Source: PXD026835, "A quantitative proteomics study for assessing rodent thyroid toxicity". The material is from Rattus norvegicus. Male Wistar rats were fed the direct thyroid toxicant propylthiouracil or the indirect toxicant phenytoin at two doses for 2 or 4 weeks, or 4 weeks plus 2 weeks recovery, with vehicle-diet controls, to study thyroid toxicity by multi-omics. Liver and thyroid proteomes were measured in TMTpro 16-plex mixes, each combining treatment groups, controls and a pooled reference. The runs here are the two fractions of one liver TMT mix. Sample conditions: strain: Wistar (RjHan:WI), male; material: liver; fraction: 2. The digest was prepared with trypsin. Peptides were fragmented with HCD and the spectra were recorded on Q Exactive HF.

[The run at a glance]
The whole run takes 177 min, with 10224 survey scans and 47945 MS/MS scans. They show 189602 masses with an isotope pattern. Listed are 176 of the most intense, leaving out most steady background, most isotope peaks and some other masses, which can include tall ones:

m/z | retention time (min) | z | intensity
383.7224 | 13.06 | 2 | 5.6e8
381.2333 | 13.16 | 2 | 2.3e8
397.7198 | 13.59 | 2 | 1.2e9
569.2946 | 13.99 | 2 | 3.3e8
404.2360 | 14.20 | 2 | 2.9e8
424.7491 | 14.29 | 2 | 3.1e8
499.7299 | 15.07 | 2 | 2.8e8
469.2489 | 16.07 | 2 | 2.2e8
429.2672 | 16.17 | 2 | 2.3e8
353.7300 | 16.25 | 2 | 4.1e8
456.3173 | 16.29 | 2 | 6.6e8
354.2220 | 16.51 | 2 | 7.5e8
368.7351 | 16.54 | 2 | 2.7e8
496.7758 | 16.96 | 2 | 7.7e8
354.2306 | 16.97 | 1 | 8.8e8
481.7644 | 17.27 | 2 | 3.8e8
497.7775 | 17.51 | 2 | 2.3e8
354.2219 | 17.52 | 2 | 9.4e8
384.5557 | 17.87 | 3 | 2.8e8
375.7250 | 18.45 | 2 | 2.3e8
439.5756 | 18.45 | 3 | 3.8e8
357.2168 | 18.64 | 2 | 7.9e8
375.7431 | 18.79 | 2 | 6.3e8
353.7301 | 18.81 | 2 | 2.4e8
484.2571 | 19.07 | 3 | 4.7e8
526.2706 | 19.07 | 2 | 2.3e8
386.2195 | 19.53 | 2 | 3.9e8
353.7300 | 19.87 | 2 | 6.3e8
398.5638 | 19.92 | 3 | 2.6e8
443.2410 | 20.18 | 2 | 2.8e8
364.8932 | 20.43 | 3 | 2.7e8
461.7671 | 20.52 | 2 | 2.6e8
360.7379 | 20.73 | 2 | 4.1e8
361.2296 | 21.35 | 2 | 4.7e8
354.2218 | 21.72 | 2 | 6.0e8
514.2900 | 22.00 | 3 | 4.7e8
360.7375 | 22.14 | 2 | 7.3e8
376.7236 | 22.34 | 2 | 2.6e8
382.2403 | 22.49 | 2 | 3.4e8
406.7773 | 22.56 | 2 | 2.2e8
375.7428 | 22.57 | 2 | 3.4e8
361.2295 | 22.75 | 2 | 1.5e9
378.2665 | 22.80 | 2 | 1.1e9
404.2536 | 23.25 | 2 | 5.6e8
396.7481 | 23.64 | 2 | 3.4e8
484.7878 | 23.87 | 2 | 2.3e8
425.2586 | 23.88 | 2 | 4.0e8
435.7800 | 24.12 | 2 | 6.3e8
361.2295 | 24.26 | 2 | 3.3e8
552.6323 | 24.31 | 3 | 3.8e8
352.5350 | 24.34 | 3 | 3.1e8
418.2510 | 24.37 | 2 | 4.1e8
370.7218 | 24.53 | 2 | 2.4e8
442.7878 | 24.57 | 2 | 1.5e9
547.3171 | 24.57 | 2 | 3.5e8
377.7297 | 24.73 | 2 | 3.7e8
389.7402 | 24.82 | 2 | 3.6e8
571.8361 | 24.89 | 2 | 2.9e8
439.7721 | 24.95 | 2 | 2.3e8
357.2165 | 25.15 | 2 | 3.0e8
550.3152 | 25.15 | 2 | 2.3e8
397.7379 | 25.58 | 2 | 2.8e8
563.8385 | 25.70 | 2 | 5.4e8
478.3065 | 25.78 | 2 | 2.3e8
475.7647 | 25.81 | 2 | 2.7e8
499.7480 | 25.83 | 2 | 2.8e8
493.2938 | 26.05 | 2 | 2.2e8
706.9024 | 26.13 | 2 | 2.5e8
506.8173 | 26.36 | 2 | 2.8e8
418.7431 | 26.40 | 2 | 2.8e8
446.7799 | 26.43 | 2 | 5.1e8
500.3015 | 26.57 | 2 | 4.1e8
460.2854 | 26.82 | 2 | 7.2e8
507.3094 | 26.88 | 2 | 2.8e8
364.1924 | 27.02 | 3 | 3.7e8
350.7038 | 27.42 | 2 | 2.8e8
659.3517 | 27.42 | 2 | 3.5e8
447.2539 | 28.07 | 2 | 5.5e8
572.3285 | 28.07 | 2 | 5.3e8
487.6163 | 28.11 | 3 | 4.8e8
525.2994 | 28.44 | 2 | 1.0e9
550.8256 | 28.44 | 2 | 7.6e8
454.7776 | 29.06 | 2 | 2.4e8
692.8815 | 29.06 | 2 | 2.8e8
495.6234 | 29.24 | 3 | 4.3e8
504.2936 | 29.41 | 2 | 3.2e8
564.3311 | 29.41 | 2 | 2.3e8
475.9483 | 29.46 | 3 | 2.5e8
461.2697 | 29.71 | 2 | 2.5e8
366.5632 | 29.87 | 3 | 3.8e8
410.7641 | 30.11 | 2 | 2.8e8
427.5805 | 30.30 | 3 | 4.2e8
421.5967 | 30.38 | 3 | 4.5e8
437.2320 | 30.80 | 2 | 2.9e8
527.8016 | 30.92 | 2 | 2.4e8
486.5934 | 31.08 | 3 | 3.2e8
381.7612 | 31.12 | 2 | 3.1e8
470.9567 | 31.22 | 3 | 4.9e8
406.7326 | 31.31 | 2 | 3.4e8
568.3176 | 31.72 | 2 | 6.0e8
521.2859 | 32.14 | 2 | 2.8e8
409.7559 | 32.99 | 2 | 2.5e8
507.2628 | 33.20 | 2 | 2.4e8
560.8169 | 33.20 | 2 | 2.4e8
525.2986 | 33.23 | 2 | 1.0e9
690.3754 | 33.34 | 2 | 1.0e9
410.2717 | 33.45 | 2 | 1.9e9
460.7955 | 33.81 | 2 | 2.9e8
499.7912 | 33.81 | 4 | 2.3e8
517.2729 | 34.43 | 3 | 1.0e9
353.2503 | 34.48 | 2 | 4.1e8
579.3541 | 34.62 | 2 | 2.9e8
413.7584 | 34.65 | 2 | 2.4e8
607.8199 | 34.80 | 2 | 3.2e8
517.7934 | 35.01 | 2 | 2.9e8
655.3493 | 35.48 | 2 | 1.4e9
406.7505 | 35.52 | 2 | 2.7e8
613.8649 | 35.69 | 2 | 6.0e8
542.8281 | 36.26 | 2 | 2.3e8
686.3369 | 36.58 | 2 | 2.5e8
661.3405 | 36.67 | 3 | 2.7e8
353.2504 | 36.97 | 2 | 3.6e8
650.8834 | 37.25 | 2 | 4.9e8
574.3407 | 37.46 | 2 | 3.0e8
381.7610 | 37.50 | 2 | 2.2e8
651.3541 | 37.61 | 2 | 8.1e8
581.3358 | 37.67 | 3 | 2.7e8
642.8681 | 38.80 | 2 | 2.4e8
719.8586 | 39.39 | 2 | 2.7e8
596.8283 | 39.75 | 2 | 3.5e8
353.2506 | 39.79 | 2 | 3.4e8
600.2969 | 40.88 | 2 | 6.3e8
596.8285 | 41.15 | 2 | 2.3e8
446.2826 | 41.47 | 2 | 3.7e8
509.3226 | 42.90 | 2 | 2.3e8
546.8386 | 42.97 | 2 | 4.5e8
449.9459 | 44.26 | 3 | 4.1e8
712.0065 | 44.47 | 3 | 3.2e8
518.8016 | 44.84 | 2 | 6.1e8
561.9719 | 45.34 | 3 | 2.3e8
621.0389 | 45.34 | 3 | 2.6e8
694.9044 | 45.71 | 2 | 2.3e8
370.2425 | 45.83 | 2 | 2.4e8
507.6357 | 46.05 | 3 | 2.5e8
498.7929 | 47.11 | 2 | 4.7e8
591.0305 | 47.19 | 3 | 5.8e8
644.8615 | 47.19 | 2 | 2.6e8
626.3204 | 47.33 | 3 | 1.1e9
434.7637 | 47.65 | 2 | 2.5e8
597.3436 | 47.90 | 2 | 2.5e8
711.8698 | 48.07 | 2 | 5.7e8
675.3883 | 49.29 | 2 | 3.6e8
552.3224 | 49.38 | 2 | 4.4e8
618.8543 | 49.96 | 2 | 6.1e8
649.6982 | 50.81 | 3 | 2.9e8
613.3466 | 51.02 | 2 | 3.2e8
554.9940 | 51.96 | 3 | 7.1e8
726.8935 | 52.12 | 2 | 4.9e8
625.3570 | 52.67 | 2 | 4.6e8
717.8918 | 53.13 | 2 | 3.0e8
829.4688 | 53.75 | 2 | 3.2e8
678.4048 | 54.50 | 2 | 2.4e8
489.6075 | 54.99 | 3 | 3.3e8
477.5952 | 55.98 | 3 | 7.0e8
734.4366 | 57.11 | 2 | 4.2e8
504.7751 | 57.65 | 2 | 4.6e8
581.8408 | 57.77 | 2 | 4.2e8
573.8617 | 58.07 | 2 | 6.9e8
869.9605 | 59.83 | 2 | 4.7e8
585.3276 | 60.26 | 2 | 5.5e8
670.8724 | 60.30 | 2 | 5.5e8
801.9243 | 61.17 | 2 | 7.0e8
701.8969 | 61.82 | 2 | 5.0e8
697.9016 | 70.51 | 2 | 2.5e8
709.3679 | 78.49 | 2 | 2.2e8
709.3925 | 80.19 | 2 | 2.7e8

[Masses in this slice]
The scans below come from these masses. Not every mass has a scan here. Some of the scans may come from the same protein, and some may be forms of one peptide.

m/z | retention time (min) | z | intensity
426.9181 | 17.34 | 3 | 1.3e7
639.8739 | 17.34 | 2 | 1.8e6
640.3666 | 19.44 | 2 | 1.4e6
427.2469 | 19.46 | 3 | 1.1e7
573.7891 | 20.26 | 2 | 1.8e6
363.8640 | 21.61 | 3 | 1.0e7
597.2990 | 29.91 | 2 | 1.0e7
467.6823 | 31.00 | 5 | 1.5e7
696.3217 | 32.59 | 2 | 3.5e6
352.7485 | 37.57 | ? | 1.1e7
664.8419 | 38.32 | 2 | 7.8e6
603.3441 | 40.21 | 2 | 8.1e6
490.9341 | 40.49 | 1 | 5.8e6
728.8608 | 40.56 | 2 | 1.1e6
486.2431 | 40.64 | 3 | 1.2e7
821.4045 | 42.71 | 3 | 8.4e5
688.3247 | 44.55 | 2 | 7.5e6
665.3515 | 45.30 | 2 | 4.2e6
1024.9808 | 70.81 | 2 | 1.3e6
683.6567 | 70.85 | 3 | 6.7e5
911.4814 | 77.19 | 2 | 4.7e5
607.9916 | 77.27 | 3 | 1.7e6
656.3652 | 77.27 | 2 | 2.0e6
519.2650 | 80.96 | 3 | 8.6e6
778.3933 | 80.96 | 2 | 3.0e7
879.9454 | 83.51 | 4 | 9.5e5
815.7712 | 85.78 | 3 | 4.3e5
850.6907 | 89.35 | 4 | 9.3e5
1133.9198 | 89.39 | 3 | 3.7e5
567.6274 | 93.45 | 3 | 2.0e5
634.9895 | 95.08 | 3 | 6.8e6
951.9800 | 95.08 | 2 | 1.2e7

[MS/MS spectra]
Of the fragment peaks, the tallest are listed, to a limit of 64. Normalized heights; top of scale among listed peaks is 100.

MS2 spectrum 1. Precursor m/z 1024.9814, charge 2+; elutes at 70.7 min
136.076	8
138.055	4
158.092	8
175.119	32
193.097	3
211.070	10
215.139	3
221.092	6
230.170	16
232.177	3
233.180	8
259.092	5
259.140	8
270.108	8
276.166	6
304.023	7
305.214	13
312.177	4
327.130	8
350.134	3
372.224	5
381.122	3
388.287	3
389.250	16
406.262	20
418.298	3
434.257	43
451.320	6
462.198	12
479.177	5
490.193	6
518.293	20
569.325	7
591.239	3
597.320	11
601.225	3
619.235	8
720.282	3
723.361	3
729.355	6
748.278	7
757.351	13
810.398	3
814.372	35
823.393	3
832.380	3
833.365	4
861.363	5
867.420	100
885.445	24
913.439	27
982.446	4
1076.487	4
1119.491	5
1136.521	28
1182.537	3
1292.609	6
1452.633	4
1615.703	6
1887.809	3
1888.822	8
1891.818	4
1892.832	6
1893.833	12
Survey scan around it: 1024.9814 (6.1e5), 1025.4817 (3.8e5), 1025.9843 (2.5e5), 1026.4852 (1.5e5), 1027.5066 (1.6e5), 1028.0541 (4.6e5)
Assignments: [(175.12, "y1"), (276.17, "y2"), (389.25, "y3"), (518.29, "y4"), (810.40, "y6"), (867.42, "y7"), (982.45, "y8"), (1136.52, "y10"), (1292.61, "y12"), (1452.63, "y13"), (1615.70, "y14"), (434.26, "b1"), (597.32, "b2"), (757.35, "b3"), (814.37, "b4"), (913.44, "b5"), (1182.54, "b8"), (158.09, "y1-17"), (259.14, "y2-17"), (372.22, "y3-17"), (1119.49, "y10-17"), (406.26, "a1"), (569.33, "a2"), (729.36, "a3"), (885.45, "a5"), (193.10, "GY-28 internal"), (215.14, "LT internal"), (221.09, "GY internal"), (259.09, "EE internal"), (270.11, "PGD internal"), (327.13, "PGDG internal"), (350.13, "GYE internal"), (381.12, "YC(cam)G internal"), (479.18, "GYEE internal"), (490.19, "PGDGY internal"), (619.24, "PGDGYE internal"), (136.08, "immonium Y"), (305.21, "whole tag")]
Matches:
- (tmtpro)-EYC(cam)GVPGDGYEELTR: 99%

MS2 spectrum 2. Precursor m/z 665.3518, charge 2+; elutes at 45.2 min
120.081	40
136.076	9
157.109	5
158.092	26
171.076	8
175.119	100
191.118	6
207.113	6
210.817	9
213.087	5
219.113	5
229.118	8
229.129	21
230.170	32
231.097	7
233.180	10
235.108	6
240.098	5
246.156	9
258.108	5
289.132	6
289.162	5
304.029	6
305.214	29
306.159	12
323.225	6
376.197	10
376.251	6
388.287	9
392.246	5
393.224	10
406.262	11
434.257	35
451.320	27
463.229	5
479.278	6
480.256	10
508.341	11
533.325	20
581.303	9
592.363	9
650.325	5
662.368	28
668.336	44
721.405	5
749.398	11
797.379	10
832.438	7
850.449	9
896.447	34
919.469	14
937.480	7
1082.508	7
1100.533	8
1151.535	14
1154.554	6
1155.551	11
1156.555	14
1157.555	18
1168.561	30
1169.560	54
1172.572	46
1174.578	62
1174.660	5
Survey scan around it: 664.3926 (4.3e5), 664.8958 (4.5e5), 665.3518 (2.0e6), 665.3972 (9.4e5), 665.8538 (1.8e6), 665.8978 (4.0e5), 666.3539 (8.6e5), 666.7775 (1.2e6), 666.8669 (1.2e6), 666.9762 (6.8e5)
Assignments: [(175.12, "y1"), (246.16, "y2"), (393.22, "y3"), (480.26, "y4"), (581.30, "y5"), (668.34, "y6"), (797.38, "y7"), (896.45, "y8"), (434.26, "b1"), (533.33, "b2"), (662.37, "b3"), (749.40, "b4"), (850.45, "b5"), (937.48, "b6"), (157.11, "y1-18"), (158.09, "y1-17"), (229.13, "y2-17"), (376.20, "y3-17"), (463.23, "y4-17"), (650.33, "y6-18"), (832.44, "b5-18"), (919.47, "b6-18"), (406.26, "a1"), (721.41, "a4"), (191.12, "FA-28 internal"), (207.11, "SF-28 internal"), (219.11, "FA internal"), (229.12, "VE internal"), (235.11, "SF internal"), (120.08, "immonium F"), (305.21, "whole tag")]
Matches:
- (tmtpro)-EVESTSFAR: 99%

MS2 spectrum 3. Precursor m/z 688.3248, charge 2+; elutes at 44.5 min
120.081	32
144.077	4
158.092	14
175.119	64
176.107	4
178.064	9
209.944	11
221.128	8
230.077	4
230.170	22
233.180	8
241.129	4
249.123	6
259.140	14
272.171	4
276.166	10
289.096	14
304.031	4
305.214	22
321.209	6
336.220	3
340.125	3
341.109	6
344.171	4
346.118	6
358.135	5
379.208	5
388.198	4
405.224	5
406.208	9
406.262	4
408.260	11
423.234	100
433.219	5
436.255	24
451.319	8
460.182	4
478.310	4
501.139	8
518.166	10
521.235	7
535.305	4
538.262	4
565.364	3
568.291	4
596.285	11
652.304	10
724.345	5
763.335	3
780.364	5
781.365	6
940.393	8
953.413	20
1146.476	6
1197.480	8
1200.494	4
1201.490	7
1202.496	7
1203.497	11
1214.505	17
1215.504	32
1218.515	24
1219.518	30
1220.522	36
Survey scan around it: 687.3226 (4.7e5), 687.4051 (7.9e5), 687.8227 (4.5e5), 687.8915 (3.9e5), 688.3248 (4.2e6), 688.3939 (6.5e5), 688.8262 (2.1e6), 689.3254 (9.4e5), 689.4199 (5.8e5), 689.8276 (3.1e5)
Assignments: [(175.12, "y1"), (276.17, "y2"), (423.23, "y3"), (538.26, "y4"), (652.30, "y6"), (780.36, "y7"), (940.39, "y8"), (436.26, "b1"), (596.29, "b2"), (724.35, "b3"), (781.37, "b4"), (953.41, "b6"), (158.09, "y1-17"), (259.14, "y2-17"), (405.22, "y3-18"), (406.21, "y3-17"), (521.24, "y4-17"), (763.34, "y7-17"), (408.26, "a1"), (568.29, "a2"), (221.13, "FT-28 internal"), (230.08, "GGD internal"), (249.12, "FT internal"), (289.10, "C(cam)Q internal"), (346.12, "C(cam)QG internal"), (358.14, "QGGD internal"), (120.08, "immonium F"), (305.21, "whole tag")]
Matches:
- (tmtpro)-MC(cam)QGGDFTR: 99%

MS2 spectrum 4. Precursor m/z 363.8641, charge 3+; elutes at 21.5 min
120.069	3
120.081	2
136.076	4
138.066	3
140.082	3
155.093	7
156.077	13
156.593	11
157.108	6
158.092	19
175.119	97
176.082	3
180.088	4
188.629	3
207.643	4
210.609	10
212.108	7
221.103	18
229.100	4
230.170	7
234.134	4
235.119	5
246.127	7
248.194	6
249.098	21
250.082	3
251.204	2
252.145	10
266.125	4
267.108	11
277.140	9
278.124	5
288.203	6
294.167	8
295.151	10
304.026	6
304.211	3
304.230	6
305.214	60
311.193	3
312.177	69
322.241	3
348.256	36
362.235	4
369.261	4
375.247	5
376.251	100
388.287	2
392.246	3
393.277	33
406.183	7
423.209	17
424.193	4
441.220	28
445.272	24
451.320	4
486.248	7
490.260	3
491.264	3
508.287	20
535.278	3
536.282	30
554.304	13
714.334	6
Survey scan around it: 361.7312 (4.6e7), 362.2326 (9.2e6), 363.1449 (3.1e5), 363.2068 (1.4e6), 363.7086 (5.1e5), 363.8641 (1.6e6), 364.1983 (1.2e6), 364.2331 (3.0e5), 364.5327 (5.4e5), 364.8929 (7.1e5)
Assignments: no assignments
Matches: no confident match

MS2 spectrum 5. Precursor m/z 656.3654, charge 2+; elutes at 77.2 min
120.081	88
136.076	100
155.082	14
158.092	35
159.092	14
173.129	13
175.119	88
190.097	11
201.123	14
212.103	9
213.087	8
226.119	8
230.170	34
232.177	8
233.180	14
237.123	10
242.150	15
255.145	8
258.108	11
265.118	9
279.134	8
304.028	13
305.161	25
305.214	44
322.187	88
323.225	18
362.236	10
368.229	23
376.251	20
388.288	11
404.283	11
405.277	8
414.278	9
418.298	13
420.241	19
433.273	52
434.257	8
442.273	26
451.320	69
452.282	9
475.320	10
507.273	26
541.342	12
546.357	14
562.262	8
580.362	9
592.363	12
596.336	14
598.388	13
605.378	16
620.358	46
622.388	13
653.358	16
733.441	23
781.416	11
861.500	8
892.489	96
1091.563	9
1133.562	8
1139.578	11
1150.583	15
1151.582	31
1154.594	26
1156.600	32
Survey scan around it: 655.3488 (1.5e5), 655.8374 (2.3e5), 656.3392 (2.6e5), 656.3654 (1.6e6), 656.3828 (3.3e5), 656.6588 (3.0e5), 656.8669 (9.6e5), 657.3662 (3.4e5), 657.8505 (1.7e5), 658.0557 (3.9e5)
Assignments: [(175.12, "y1"), (322.19, "y2"), (892.49, "y7"), (420.24, "b1"), (507.27, "b2"), (620.36, "b3"), (733.44, "b4"), (861.50, "b5"), (158.09, "y1-17"), (305.16, "y2-17"), (562.26, "y4-17"), (592.36, "a3"), (120.08, "immonium F"), (305.21, "whole tag")]
Matches:
- (tmtpro)-DSLLQEFR: 99%

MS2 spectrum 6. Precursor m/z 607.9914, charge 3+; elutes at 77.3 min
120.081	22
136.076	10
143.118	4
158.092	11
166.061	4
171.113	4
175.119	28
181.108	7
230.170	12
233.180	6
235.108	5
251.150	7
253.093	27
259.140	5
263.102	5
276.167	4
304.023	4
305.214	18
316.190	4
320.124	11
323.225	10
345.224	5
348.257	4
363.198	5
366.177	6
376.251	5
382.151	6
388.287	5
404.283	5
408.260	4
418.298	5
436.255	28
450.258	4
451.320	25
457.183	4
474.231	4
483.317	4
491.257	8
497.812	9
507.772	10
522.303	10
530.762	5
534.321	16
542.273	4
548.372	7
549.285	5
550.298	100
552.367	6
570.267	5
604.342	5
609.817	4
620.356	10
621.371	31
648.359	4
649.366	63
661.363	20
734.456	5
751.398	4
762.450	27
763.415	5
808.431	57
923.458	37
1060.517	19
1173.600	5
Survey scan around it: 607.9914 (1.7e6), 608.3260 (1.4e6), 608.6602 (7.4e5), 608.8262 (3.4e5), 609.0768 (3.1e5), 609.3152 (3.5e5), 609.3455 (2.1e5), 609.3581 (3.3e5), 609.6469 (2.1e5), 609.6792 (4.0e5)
Assignments: [(175.12, "y1"), (276.17, "y2"), (363.20, "y3"), (491.26, "y4"), (604.34, "y5"), (661.36, "y6"), (808.43, "y7"), (923.46, "y8"), (1060.52, "y9"), (530.76, "y9^2+"), (1173.60, "y10"), (436.26, "b1"), (550.30, "b2"), (649.37, "b3"), (762.45, "b4"), (450.26, "b5^2+"), (507.77, "b6^2+"), (609.82, "b8^2+"), (158.09, "y1-17"), (259.14, "y2-17"), (474.23, "y4-17"), (408.26, "a1"), (522.30, "a2"), (621.37, "a3"), (734.46, "a4"), (143.12, "GI-28 internal"), (171.11, "GI internal"), (235.11, "DF-28 internal"), (251.15, "LH internal"), (253.09, "HD internal"), (263.10, "DF internal"), (320.12, "DFG internal"), (366.18, "LHD internal"), (457.18, "HDFG internal"), (120.08, "immonium F"), (305.21, "whole tag")]
Matches:
- (tmtpro)-MNVLHDFGIQSTR: 99%

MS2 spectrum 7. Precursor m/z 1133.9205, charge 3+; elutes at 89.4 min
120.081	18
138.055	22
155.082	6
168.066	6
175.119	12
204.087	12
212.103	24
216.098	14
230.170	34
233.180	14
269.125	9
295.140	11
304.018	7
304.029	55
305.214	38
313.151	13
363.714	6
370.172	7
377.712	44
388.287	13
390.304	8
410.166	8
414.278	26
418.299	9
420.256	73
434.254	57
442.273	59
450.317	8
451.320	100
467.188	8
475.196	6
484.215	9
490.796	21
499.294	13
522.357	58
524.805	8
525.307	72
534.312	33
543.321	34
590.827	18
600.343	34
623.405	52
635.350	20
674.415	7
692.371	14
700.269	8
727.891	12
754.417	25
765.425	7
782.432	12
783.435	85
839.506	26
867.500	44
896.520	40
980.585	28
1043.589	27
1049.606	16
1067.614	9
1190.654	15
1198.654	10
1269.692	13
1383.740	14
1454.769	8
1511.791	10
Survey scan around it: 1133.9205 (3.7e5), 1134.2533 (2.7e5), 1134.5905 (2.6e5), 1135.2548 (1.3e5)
Assignments: [(451.32, "y1"), (522.36, "y2"), (623.41, "y3"), (783.44, "y4"), (896.52, "y5"), (1043.59, "y6"), (1190.65, "y7"), (442.27, "b1"), (543.32, "b2"), (600.34, "b3"), (754.42, "b5"), (377.71, "b5^2+"), (867.50, "b6"), (434.25, "b6^2+"), (980.59, "b7"), (490.80, "b7^2+"), (1067.61, "b8"), (534.31, "b8^2+"), (1198.65, "b9"), (1269.69, "b10"), (635.35, "b10^2+"), (1383.74, "b11"), (692.37, "b11^2+"), (1454.77, "b12"), (727.89, "b12^2+"), (1511.79, "b13"), (765.43, "y4-18"), (525.31, "b2-18"), (1049.61, "b8-18"), (590.83, "b9-18^2+"), (414.28, "a1"), (839.51, "a6"), (155.08, "GP internal"), (212.10, "PN internal"), (216.10, "NT internal"), (269.13, "GPN internal"), (295.14, "PNT-18 internal"), (313.15, "PNT internal"), (370.17, "GPNT internal"), (484.22, "PNTNG internal"), (120.08, "immonium F"), (305.21, "whole tag")]
Matches:
- (tmtpro)-HTGPGILSMANAGPNTNGSQFFIC(cam)TAK(tmtpro): 99%

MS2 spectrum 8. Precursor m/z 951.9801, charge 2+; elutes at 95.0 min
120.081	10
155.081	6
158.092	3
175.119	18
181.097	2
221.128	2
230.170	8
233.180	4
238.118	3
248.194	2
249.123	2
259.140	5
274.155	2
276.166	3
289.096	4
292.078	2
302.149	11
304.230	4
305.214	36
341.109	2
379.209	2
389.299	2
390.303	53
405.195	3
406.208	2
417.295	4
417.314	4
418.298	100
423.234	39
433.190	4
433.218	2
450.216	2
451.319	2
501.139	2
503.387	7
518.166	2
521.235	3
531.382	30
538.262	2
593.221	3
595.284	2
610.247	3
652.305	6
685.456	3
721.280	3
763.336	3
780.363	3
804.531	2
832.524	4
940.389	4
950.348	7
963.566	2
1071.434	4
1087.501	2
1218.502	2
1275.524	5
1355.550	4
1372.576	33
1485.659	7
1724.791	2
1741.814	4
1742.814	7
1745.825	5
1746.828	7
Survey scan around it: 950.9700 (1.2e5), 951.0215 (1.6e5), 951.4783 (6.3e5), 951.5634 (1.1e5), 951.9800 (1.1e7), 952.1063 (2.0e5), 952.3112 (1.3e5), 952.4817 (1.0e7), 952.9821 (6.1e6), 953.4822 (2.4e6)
Against scan 3, this peptide measures about 527.31 Da heavier. Shared peaks include that scan's y1, y2, y3, y4, y6, y7 and y8. Shifted by that mass: scan 3's b1 to 963.57 (b6 here).
Assignments: [(175.12, "y1"), (276.17, "y2"), (423.23, "y3"), (538.26, "y4"), (595.28, "y5"), (652.31, "y6"), (780.36, "y7"), (940.39, "y8"), (1071.43, "y9"), (1218.50, "y10"), (1275.52, "y11"), (1372.58, "y12"), (1485.66, "y13"), (418.30, "b1"), (531.38, "b2"), (685.46, "b4"), (832.52, "b5"), (963.57, "b6"), (158.09, "y1-17"), (259.14, "y2-17"), (406.21, "y3-17"), (521.24, "y4-17"), (763.34, "y7-17"), (1355.55, "y12-17"), (390.30, "a1"), (503.39, "a2"), (804.53, "a5"), (155.08, "PG internal"), (221.13, "FT-28 internal"), (249.12, "FT internal"), (289.10, "C(cam)Q internal"), (292.08, "MC(cam) internal"), (302.15, "PGF internal"), (433.19, "PGFM internal"), (593.22, "PGFMC(cam) internal"), (721.28, "PGFMC(cam)Q internal"), (120.08, "immonium F"), (305.21, "whole tag")]
Matches:
- (tmtpro)-IIPGFMC(cam)QGGDFTR: 99%

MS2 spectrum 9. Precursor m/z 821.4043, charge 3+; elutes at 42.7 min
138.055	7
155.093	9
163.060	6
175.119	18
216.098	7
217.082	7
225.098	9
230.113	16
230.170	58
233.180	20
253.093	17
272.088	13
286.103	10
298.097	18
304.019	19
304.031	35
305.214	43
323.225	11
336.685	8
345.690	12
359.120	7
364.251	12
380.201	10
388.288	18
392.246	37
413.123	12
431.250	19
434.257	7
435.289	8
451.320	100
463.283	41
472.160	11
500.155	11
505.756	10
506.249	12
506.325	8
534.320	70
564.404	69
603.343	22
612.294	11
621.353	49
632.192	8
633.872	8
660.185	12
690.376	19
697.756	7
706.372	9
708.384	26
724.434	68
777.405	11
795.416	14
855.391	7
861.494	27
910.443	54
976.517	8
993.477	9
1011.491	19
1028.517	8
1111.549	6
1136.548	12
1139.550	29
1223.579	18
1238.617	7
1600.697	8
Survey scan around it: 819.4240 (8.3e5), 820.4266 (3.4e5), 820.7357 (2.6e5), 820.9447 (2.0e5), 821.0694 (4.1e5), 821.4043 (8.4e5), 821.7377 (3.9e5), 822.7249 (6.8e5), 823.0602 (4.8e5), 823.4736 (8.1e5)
Assignments: [(451.32, "y1"), (564.40, "y2"), (724.43, "y3"), (861.49, "y4"), (431.25, "y4^2+"), (976.52, "y5"), (1136.55, "y6"), (1223.58, "y7"), (612.29, "y7^2+"), (392.25, "b1"), (463.28, "b2"), (534.32, "b3"), (621.35, "b4"), (708.38, "b5"), (795.42, "b6"), (910.44, "b7"), (1011.49, "b8"), (1139.55, "b9"), (1238.62, "b10"), (1600.70, "b13"), (603.34, "b4-18"), (690.38, "b5-18"), (777.41, "b6-18"), (993.48, "b8-18"), (364.25, "a1"), (435.29, "a2"), (506.33, "a3"), (1111.55, "a9"), (217.08, "DT internal"), (225.10, "DH-28 internal"), (230.11, "TQ internal"), (253.09, "DH internal"), (298.10, "HC(cam) internal"), (413.12, "C(cam)DH internal"), (500.16, "SC(cam)DH internal"), (305.21, "whole tag")]
Matches:
- (tmtpro)-SAASSSDTQVSC(cam)DHC(cam)LK(tmtpro) via the M+1 peak: 99%

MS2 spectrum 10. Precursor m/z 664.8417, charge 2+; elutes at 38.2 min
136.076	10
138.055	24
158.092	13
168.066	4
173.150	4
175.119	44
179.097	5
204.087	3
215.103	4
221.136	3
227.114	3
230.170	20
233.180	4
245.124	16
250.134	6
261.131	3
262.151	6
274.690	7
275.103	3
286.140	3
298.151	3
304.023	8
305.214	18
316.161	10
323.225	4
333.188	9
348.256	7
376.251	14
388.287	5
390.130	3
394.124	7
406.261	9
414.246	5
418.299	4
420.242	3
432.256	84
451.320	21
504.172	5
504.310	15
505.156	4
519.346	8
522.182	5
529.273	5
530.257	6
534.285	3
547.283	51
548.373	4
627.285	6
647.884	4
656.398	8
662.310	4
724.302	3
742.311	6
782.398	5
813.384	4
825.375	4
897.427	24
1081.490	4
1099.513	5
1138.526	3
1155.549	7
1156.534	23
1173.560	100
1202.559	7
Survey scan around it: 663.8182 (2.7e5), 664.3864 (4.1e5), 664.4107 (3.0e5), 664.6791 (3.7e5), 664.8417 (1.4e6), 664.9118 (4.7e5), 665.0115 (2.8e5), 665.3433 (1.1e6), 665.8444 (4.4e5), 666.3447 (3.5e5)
Assignments: [(175.12, "y1"), (262.15, "y2"), (333.19, "y3"), (432.26, "y4"), (547.28, "y5"), (662.31, "y6"), (825.38, "y7"), (376.25, "b1"), (504.31, "b2"), (782.40, "b4"), (897.43, "b5"), (158.09, "y1-17"), (245.12, "y2-17"), (316.16, "y3-17"), (414.25, "y4-18"), (529.27, "y5-18"), (530.26, "y5-17"), (348.26, "a1"), (215.10, "DV internal"), (286.14, "DVA internal"), (394.12, "YDD internal"), (522.18, "QYDD internal"), (136.08, "immonium Y"), (305.21, "whole tag")]
Matches:
- (tmtpro)-AQYDDVASR: 99%

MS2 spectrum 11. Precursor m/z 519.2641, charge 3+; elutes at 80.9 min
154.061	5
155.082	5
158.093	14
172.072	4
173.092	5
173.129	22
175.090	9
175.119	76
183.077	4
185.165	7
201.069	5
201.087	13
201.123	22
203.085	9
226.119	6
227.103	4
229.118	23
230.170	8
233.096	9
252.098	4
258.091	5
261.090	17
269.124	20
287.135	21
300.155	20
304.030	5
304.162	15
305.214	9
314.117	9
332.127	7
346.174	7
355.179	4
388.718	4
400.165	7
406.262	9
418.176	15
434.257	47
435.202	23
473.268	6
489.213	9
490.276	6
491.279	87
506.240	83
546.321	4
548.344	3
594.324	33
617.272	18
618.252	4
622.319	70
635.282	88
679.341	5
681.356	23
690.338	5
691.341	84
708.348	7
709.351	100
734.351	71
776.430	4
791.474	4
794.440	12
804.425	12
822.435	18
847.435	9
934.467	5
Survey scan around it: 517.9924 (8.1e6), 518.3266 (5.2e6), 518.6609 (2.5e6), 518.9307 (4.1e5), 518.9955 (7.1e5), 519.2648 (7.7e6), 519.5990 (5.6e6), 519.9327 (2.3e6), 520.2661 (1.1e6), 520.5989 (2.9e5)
Assignments: [(175.12, "y1"), (304.16, "y2"), (435.20, "y3"), (506.24, "y4"), (635.28, "y5"), (734.35, "y6"), (847.44, "y7"), (934.47, "y8"), (434.26, "b1"), (491.28, "b2"), (622.32, "b3"), (709.35, "b4"), (822.44, "b5"), (158.09, "y1-17"), (287.14, "y2-17"), (418.18, "y3-17"), (489.21, "y4-17"), (617.27, "y5-18"), (618.25, "y5-17"), (473.27, "b2-18"), (691.34, "b4-18"), (804.43, "b5-18"), (406.26, "a1"), (594.32, "a3"), (681.36, "a4"), (794.44, "a5"), (173.09, "EA-28 internal"), (173.13, "SI-28 internal"), (175.09, "AM-28 internal"), (183.08, "EA-18 internal"), (201.09, "EA internal"), (201.12, "SI internal"), (203.09, "AM internal"), (229.12, "VE internal"), (233.10, "ME-28 internal"), (261.09, "ME internal"), (300.16, "VEA internal"), (314.12, "EAM-18 internal"), (332.13, "EAM internal"), (305.21, "whole tag")]
Matches:
- (tmtpro)-EGMSIVEAMER: 99%

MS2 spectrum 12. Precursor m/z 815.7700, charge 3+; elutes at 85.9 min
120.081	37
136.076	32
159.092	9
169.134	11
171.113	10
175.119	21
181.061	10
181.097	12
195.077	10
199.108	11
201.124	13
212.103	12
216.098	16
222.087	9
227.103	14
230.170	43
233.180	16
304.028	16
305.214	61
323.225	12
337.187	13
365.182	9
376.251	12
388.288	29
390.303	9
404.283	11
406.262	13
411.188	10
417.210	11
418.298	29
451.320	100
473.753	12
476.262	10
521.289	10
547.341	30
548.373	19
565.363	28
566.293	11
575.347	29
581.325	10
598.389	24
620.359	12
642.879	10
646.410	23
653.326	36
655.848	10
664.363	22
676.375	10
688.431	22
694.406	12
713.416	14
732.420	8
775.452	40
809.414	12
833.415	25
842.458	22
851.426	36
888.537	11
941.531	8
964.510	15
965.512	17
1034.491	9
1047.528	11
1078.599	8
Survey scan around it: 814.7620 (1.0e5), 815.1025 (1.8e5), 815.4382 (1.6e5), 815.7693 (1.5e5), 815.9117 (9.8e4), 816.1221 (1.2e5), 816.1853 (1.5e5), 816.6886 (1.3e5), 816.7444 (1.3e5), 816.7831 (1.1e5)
Assignments: [(451.32, "y1"), (565.36, "y2"), (694.41, "y3"), (406.26, "b1"), (566.29, "b2"), (653.33, "b3"), (851.43, "b5"), (964.51, "b6"), (833.42, "b5-18"), (305.21, "whole tag"), (965.51, "b6 M+1")]
Matches:
- (tmtpro)-TC(cam)SPTILSQASADLENK(tmtpro) via the M+2 peak: 65%
- (tmtpro)-TC(cam)SPTILSQ(deam)ASADLENK(tmtpro) via the M+1 peak: 25%
Either deamidation, or the instrument picked a heavier isotope.
Looks chimeric with: (tmtpro)-LEVELGNM(ox)QGLVEDFK(tmtpro), 3+, precursor 815.78. Ions: b2 547.34, y2 598.39, b3 646.41, y3 713.42, b4 775.45, y4 842.46, b5 888.54, y5 941.53

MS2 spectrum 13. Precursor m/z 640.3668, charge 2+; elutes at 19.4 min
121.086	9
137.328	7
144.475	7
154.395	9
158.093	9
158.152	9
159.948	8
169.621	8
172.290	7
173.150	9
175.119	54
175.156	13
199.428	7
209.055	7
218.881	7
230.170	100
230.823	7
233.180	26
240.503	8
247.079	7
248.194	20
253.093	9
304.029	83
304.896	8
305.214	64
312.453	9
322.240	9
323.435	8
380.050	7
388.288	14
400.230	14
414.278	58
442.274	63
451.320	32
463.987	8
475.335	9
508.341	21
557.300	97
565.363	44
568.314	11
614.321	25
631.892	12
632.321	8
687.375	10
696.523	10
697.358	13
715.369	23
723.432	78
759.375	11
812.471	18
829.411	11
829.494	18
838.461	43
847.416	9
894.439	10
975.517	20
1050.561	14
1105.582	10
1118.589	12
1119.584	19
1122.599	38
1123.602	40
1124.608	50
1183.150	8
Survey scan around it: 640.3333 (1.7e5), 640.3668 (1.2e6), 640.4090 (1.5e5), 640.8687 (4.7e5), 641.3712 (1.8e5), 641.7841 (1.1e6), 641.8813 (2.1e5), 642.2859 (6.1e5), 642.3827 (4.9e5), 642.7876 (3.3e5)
Assignments: [(451.32, "y1"), (508.34, "y2"), (565.36, "y3"), (723.43, "y5"), (838.46, "y6"), (442.27, "b1"), (557.30, "b2"), (614.32, "b3"), (715.37, "b4"), (829.41, "b6"), (697.36, "b4-18"), (414.28, "a1"), (687.38, "a4"), (305.21, "whole tag")]
Matches:
- (tmtpro)-HN(deam)GTGGK(tmtpro): 99%

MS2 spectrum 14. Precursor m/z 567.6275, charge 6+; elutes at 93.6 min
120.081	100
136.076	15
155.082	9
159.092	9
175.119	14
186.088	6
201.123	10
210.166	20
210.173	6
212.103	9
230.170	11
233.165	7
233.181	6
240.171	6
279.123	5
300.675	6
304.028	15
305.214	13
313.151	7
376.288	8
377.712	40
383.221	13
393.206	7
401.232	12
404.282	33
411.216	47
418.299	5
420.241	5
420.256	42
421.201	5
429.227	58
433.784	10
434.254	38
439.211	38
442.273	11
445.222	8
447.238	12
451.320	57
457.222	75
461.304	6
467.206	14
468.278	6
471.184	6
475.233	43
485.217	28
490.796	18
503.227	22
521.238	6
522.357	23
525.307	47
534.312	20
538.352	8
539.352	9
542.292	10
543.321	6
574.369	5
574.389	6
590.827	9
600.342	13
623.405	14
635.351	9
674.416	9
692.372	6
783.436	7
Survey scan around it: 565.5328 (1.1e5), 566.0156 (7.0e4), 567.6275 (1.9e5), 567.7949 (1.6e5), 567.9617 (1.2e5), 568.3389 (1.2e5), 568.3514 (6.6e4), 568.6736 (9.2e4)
Compared with scan 7, this peptide measures about 0.98 Da heavier. The peaks in common include that scan's b7^2+, b8^2+, b10^2+, b11^2+, y1, y2, y3 and y4.
Assignments: [(451.32, "y1"), (522.36, "y2"), (623.41, "y3"), (783.44, "y4"), (442.27, "b1"), (543.32, "b2"), (600.34, "b3"), (300.68, "b3^2+"), (377.71, "b5^2+"), (434.25, "b6^2+"), (490.80, "b7^2+"), (534.31, "b8^2+"), (635.35, "b10^2+"), (692.37, "b11^2+"), (525.31, "b2-18"), (590.83, "b9-18^2+"), (212.10, "GPG internal"), (313.15, "PNT internal"), (468.28, "PGILS internal"), (120.08, "immonium F"), (305.21, "whole tag")]
Matches:
- (tmtpro)-HTGPGILSMANAGPNTN(deam)GSQFFIC(cam)TAK(tmtpro): 70%
- (tmtpro)-HTGPGILSMANAGPN(deam)TNGSQFFIC(cam)TAK(tmtpro): 15%

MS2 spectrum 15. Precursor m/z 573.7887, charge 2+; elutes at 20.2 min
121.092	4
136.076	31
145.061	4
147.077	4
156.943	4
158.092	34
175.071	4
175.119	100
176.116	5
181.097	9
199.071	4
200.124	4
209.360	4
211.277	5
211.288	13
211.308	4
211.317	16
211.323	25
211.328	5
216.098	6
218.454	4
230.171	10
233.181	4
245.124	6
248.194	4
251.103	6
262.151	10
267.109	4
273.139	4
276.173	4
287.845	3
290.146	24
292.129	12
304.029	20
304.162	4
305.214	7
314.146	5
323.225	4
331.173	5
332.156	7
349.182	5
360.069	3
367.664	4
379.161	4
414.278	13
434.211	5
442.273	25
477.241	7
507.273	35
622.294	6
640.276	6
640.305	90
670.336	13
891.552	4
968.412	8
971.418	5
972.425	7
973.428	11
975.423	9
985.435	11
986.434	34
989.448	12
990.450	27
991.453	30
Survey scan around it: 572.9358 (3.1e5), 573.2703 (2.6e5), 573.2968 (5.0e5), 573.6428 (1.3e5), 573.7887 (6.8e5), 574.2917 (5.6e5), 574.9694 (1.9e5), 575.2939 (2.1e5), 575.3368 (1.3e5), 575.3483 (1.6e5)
Assignments: [(175.12, "y1"), (262.15, "y2"), (349.18, "y3"), (477.24, "y4"), (640.31, "y5"), (507.27, "b2"), (670.34, "b3"), (158.09, "y1-17"), (245.12, "y2-17"), (331.17, "y3-18"), (332.16, "y3-17"), (622.29, "y5-18"), (147.08, "SS-28 internal"), (175.07, "SS internal"), (216.10, "QS internal"), (292.13, "YQ internal"), (379.16, "YQS internal"), (136.08, "immonium Y"), (305.21, "whole tag")]
Matches:
- (tmtpro)-SDYQSSR: 98%

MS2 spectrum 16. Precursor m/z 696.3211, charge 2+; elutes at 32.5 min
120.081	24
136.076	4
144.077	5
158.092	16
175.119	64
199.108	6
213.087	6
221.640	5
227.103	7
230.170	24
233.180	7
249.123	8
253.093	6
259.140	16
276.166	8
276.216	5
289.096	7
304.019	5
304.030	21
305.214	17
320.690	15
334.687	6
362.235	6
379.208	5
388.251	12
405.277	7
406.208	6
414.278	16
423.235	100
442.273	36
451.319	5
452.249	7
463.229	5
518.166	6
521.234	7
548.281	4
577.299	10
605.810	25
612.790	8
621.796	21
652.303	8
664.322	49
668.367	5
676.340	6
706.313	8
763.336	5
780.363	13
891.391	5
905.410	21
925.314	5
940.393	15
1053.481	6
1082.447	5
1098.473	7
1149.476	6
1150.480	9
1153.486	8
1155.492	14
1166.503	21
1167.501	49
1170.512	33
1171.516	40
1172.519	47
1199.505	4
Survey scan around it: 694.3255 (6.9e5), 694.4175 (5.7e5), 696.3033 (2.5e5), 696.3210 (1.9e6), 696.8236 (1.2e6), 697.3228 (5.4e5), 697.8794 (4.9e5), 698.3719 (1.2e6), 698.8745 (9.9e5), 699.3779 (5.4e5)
Compared with scan 3, the neutral mass is about 15.99 Da heavier. Shared peaks include that scan's y1, y2, y3, y6, y7 and y8. Shifted by that mass: scan 3's b1 to 452.25.
Assignments: [(175.12, "y1"), (276.17, "y2"), (423.24, "y3"), (652.30, "y6"), (780.36, "y7"), (940.39, "y8"), (452.25, "b1"), (158.09, "y1-17"), (259.14, "y2-17"), (406.21, "y3-17"), (521.23, "y4-17"), (763.34, "y7-17"), (548.28, "b2-64"), (676.34, "b3-64"), (905.41, "b6-64"), (1098.47, "b7-18"), (1199.51, "b8-18"), (664.32, "p-64^2+"), (120.08, "immonium F"), (305.21, "whole tag")]
Matches:
- (tmtpro)-M(ox)C(cam)QGGDFTR: 99%

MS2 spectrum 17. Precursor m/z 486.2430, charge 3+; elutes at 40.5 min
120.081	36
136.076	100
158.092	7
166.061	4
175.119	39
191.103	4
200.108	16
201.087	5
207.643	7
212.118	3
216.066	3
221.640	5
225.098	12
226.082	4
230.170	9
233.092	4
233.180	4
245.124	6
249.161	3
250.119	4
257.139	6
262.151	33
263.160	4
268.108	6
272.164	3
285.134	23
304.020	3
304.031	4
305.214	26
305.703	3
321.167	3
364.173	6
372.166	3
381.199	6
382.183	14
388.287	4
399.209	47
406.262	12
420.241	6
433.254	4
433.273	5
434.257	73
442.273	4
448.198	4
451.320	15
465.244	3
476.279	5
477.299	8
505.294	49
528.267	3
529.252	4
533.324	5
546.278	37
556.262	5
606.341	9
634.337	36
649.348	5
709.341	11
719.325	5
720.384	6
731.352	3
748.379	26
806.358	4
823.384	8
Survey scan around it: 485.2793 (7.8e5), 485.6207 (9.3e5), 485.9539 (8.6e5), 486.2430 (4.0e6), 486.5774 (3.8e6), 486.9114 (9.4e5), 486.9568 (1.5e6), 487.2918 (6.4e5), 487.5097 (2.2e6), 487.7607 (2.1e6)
Assignments: [(175.12, "y1"), (262.15, "y2"), (399.21, "y3"), (200.11, "y3^2+"), (546.28, "y4"), (709.34, "y5"), (823.38, "y6"), (434.26, "b1"), (505.29, "b2"), (634.34, "b3"), (748.38, "b4"), (158.09, "y1-17"), (245.12, "y2-17"), (381.20, "y3-18"), (382.18, "y3-17"), (191.10, "y3-18^2+"), (528.27, "y4-18"), (529.25, "y4-17"), (806.36, "y6-17"), (731.35, "b4-17"), (406.26, "a1"), (477.30, "a2"), (606.34, "a3"), (720.38, "a4"), (201.09, "AE internal"), (225.10, "HS internal"), (257.14, "FH-28 internal"), (285.13, "FH internal"), (372.17, "FHS internal"), (448.20, "YFH internal"), (120.08, "immonium F"), (136.08, "immonium Y"), (305.21, "whole tag")]
Matches:
- (tmtpro)-EAENYFHSR: 99%

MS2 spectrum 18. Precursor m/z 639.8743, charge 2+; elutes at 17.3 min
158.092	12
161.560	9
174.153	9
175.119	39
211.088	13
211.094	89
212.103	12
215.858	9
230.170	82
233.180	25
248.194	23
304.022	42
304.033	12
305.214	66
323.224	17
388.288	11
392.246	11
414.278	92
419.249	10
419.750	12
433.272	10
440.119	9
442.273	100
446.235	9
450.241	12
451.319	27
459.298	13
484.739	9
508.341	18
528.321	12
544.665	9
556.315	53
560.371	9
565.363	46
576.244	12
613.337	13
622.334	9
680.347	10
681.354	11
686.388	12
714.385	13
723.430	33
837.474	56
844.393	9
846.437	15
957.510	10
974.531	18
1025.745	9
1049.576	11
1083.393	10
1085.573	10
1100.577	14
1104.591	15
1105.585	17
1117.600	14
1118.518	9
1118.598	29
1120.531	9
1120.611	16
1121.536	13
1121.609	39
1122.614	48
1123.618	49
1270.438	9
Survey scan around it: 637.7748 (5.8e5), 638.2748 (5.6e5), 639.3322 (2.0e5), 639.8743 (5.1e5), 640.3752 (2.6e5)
Against scan 13, the neutral mass is about 0.99 Da lighter. Recurring here: that scan's b1, y1, y2, y3 and y5. Shifted by that mass: scan 13's b2 to 556.32, b3 to 613.34, b4 to 714.39, y6 to 837.47.
Assignments: [(451.32, "y1"), (508.34, "y2"), (565.36, "y3"), (723.43, "y5"), (837.47, "y6"), (442.27, "b1"), (556.32, "b2"), (613.34, "b3"), (714.39, "b4"), (414.28, "a1"), (528.32, "a2"), (686.39, "a4"), (305.21, "whole tag")]
Matches:
- (tmtpro)-HNGTGGK(tmtpro): 99%

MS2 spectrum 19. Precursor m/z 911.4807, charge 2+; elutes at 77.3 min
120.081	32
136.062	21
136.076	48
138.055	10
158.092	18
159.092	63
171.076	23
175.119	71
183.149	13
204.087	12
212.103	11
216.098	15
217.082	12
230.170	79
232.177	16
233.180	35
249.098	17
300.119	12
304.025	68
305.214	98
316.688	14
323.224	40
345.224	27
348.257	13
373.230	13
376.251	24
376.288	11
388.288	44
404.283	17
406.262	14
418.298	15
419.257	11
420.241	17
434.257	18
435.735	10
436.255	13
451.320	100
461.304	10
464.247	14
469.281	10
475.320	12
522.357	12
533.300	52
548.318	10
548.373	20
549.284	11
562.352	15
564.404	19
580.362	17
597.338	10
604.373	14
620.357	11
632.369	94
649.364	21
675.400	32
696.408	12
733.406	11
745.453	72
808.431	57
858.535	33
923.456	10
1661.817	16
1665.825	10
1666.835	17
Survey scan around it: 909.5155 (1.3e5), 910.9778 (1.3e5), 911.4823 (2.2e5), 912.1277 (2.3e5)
The same neutral mass as scan 6, at another charge and at about the same time. Shared peaks include scan 6's b1, b3, y1, y7 and y8.
Assignments: [(175.12, "y1"), (808.43, "y7"), (923.46, "y8"), (436.26, "b1"), (649.36, "b3"), (158.09, "y1-17"), (120.08, "immonium F"), (305.21, "whole tag")]
Matches:
- (tmtpro)-MNVLHDFGIQSTR: 90%

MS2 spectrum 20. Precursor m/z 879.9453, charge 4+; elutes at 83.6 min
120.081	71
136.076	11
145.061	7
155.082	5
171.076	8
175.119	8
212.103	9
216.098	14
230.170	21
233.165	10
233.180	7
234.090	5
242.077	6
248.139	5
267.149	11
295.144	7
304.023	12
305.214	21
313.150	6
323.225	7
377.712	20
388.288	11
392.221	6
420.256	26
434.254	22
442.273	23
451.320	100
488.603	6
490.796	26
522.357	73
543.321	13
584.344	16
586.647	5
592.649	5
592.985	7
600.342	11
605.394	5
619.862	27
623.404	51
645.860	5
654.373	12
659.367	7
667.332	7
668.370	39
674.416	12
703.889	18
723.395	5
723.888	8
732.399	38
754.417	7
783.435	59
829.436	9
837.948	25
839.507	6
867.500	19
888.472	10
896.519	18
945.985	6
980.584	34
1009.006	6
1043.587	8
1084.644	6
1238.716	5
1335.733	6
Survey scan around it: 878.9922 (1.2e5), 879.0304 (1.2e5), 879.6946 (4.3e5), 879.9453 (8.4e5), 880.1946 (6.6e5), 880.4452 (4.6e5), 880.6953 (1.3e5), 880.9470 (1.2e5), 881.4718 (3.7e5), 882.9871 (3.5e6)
Relative to scan 7, this peptide measures about 117.01 Da heavier. Shared peaks include that scan's b2, b3, b5, b5^2+, b6, b6^2+, b7 and b7^2+.
Assignments: [(623.40, "y3"), (442.27, "b1"), (543.32, "b2"), (600.34, "b3"), (754.42, "b5"), (377.71, "b5^2+"), (867.50, "b6"), (434.25, "b6^2+"), (980.58, "b7"), (490.80, "b7^2+"), (605.39, "y3-18"), (1335.73, "b11-64"), (839.51, "a6"), (212.10, "GPG internal"), (313.15, "PNT internal"), (120.08, "immonium F"), (305.21, "whole tag")]
Matches:
- (tmtpro)-HTGPGILSM(ox)ANAGPNTNGSQFFIC(cam)TAK(tmtpro)T: 70%

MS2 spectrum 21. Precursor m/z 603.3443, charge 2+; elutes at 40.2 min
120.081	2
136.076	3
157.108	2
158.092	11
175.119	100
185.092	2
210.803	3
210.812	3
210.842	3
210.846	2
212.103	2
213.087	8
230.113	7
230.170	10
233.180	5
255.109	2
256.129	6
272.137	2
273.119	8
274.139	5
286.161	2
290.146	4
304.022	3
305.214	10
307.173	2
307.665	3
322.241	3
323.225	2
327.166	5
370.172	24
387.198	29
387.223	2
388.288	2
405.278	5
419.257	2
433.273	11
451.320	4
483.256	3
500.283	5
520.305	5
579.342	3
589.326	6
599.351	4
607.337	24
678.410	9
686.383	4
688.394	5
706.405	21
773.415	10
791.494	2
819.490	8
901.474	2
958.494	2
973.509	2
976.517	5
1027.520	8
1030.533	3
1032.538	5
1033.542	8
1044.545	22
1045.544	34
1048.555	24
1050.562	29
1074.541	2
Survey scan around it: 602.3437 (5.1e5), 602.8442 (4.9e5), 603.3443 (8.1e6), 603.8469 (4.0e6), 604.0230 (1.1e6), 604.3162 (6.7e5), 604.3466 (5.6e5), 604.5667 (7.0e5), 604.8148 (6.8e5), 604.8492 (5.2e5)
Assignments: [(175.12, "y1"), (290.15, "y2"), (387.20, "y3"), (500.28, "y4"), (599.35, "y5"), (686.38, "y6"), (773.42, "y7"), (433.27, "b1"), (520.31, "b2"), (607.34, "b3"), (706.41, "b4"), (819.49, "b5"), (157.11, "y1-18"), (158.09, "y1-17"), (272.14, "y2-18"), (273.12, "y2-17"), (370.17, "y3-17"), (483.26, "y4-17"), (589.33, "b3-18"), (688.39, "b4-18"), (405.28, "a1"), (579.34, "a3"), (678.41, "a4"), (791.49, "a5"), (185.09, "PD-28 internal"), (213.09, "PD internal"), (256.13, "SSV-18 internal"), (274.14, "SSV internal"), (387.22, "SSVI internal"), (305.21, "whole tag")]
Matches:
- (tmtpro)-QSSVIPDR: 99%

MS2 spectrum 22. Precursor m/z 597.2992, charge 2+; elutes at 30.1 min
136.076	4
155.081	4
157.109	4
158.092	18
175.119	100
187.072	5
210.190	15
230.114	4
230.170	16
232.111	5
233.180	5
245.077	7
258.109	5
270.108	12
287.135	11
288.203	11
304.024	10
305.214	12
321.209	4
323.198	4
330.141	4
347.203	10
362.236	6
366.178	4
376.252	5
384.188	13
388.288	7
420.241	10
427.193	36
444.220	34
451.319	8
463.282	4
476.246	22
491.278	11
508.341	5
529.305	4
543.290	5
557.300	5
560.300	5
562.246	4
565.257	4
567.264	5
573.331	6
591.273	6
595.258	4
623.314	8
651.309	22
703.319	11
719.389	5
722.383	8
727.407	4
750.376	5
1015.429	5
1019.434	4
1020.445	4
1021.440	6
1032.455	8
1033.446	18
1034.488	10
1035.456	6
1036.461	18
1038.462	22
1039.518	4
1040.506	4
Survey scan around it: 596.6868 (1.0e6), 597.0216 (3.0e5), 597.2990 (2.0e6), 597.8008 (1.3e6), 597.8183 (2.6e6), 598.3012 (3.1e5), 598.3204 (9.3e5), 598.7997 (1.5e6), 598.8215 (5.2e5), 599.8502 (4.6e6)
Assignments: [(175.12, "y1"), (444.22, "y4"), (543.29, "y5"), (703.32, "y6"), (362.24, "b1"), (491.28, "b2"), (651.31, "b3"), (750.38, "b4"), (157.11, "y1-18"), (158.09, "y1-17"), (330.14, "y3-17"), (427.19, "y4-17"), (463.28, "a2"), (623.31, "a3"), (722.38, "a4"), (155.08, "PG internal"), (270.11, "PGD internal"), (305.21, "whole tag")]
Matches:
- (tmtpro)-GEC(cam)VPGDR: 99%

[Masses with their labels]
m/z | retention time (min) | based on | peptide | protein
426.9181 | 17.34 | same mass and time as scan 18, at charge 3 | (tmtpro)-HNGTGGK(tmtpro) | Ppia (or a close relative)
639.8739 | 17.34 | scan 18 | (tmtpro)-HNGTGGK(tmtpro) | Ppia (or a close relative)
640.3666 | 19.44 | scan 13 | (tmtpro)-HN(deam)GTGGK(tmtpro) | Ppia (or a close relative)
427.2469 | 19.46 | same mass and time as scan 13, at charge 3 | (tmtpro)-HN(deam)GTGGK(tmtpro) | Ppia (or a close relative)
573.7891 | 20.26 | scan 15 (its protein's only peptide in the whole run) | (tmtpro)-SDYQSSR | Nudt16 (rests on one peptide)
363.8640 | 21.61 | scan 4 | unlabelled | -
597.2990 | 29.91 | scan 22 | (tmtpro)-GEC(cam)VPGDR | Ambp
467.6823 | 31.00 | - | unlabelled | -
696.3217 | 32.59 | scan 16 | (tmtpro)-M(ox)C(cam)QGGDFTR | Ppia
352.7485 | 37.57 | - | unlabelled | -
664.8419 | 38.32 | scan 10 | (tmtpro)-AQYDDVASR | -
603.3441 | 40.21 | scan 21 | (tmtpro)-QSSVIPDR | Pnpo
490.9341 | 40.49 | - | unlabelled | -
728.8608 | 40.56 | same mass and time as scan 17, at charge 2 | (tmtpro)-EAENYFHSR | Pnpo
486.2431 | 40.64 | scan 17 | (tmtpro)-EAENYFHSR | Pnpo
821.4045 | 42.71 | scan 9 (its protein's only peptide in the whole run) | (tmtpro)-SAASSSDTQVSC(cam)DHC(cam)LK(tmtpro) via the M+1 peak | Trim25 (rests on one peptide)
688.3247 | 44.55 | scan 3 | (tmtpro)-MC(cam)QGGDFTR | Ppia
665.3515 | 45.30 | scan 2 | (tmtpro)-EVESTSFAR | Ambp
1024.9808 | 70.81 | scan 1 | (tmtpro)-EYC(cam)GVPGDGYEELTR | Ambp
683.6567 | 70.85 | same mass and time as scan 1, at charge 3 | (tmtpro)-EYC(cam)GVPGDGYEELTR | Ambp
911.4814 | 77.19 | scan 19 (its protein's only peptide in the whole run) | (tmtpro)-MNVLHDFGIQSTR | G6pc1 (rests on one peptide)
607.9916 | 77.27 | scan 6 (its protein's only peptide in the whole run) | (tmtpro)-MNVLHDFGIQSTR | G6pc1 (rests on one peptide)
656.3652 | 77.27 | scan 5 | (tmtpro)-DSLLQEFR | Ambp
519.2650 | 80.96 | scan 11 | (tmtpro)-EGMSIVEAMER | Ppia
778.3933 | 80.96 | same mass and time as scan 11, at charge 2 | (tmtpro)-EGMSIVEAMER | Ppia
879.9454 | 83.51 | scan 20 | (tmtpro)-HTGPGILSM(ox)ANAGPNTNGSQFFIC(cam)TAK(tmtpro)T (uncertain) | Ppia, if the peptide is right
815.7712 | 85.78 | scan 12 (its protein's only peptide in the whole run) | (tmtpro)-TC(cam)SPTILSQASADLENK(tmtpro) via the M+2 peak (uncertain) | Trim25 (rests on one peptide)
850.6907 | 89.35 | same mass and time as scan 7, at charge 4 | (tmtpro)-HTGPGILSMANAGPNTNGSQFFIC(cam)TAK(tmtpro) | Ppia
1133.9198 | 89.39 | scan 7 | (tmtpro)-HTGPGILSMANAGPNTNGSQFFIC(cam)TAK(tmtpro) | Ppia
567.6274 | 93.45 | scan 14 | (tmtpro)-HTGPGILSMANAGPNTN(deam)GSQFFIC(cam)TAK(tmtpro) (uncertain) | Ppia
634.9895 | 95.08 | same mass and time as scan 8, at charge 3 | (tmtpro)-IIPGFMC(cam)QGGDFTR | Ppia
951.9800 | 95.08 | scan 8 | (tmtpro)-IIPGFMC(cam)QGGDFTR | Ppia

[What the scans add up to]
- Scans 1, 2, 5 and 22: 4 peptides of Protein AMBP (Ambp, Q64240). These scans cover residues 158-165, 185-201 and 334-348 of its 349 residues.
- Scans 3, 7, 8, 11, 13, 14, 16 and 18: 5 peptides of Peptidyl-prolyl cis-trans isomerase A (Ppia, P10111). These scans cover residues 56-76, 92-118 and 134-144 of its 164 residues. 1 of the peptides could also come from a close relative. Scan 20 may belong here too.
- Scans 9 and 12: 2 peptides of E3 ubiquitin/ISG15 ligase TRIM25 (Trim25, Q6P7B3). These scans cover residues 95-111 and 184-200 of its 643 residues.
- Scans 17 and 21: 2 peptides of Pyridoxine-5'-phosphate oxidase (Pnpo, O88794). These scans cover residues 153-161 and 174-181 of its 261 residues.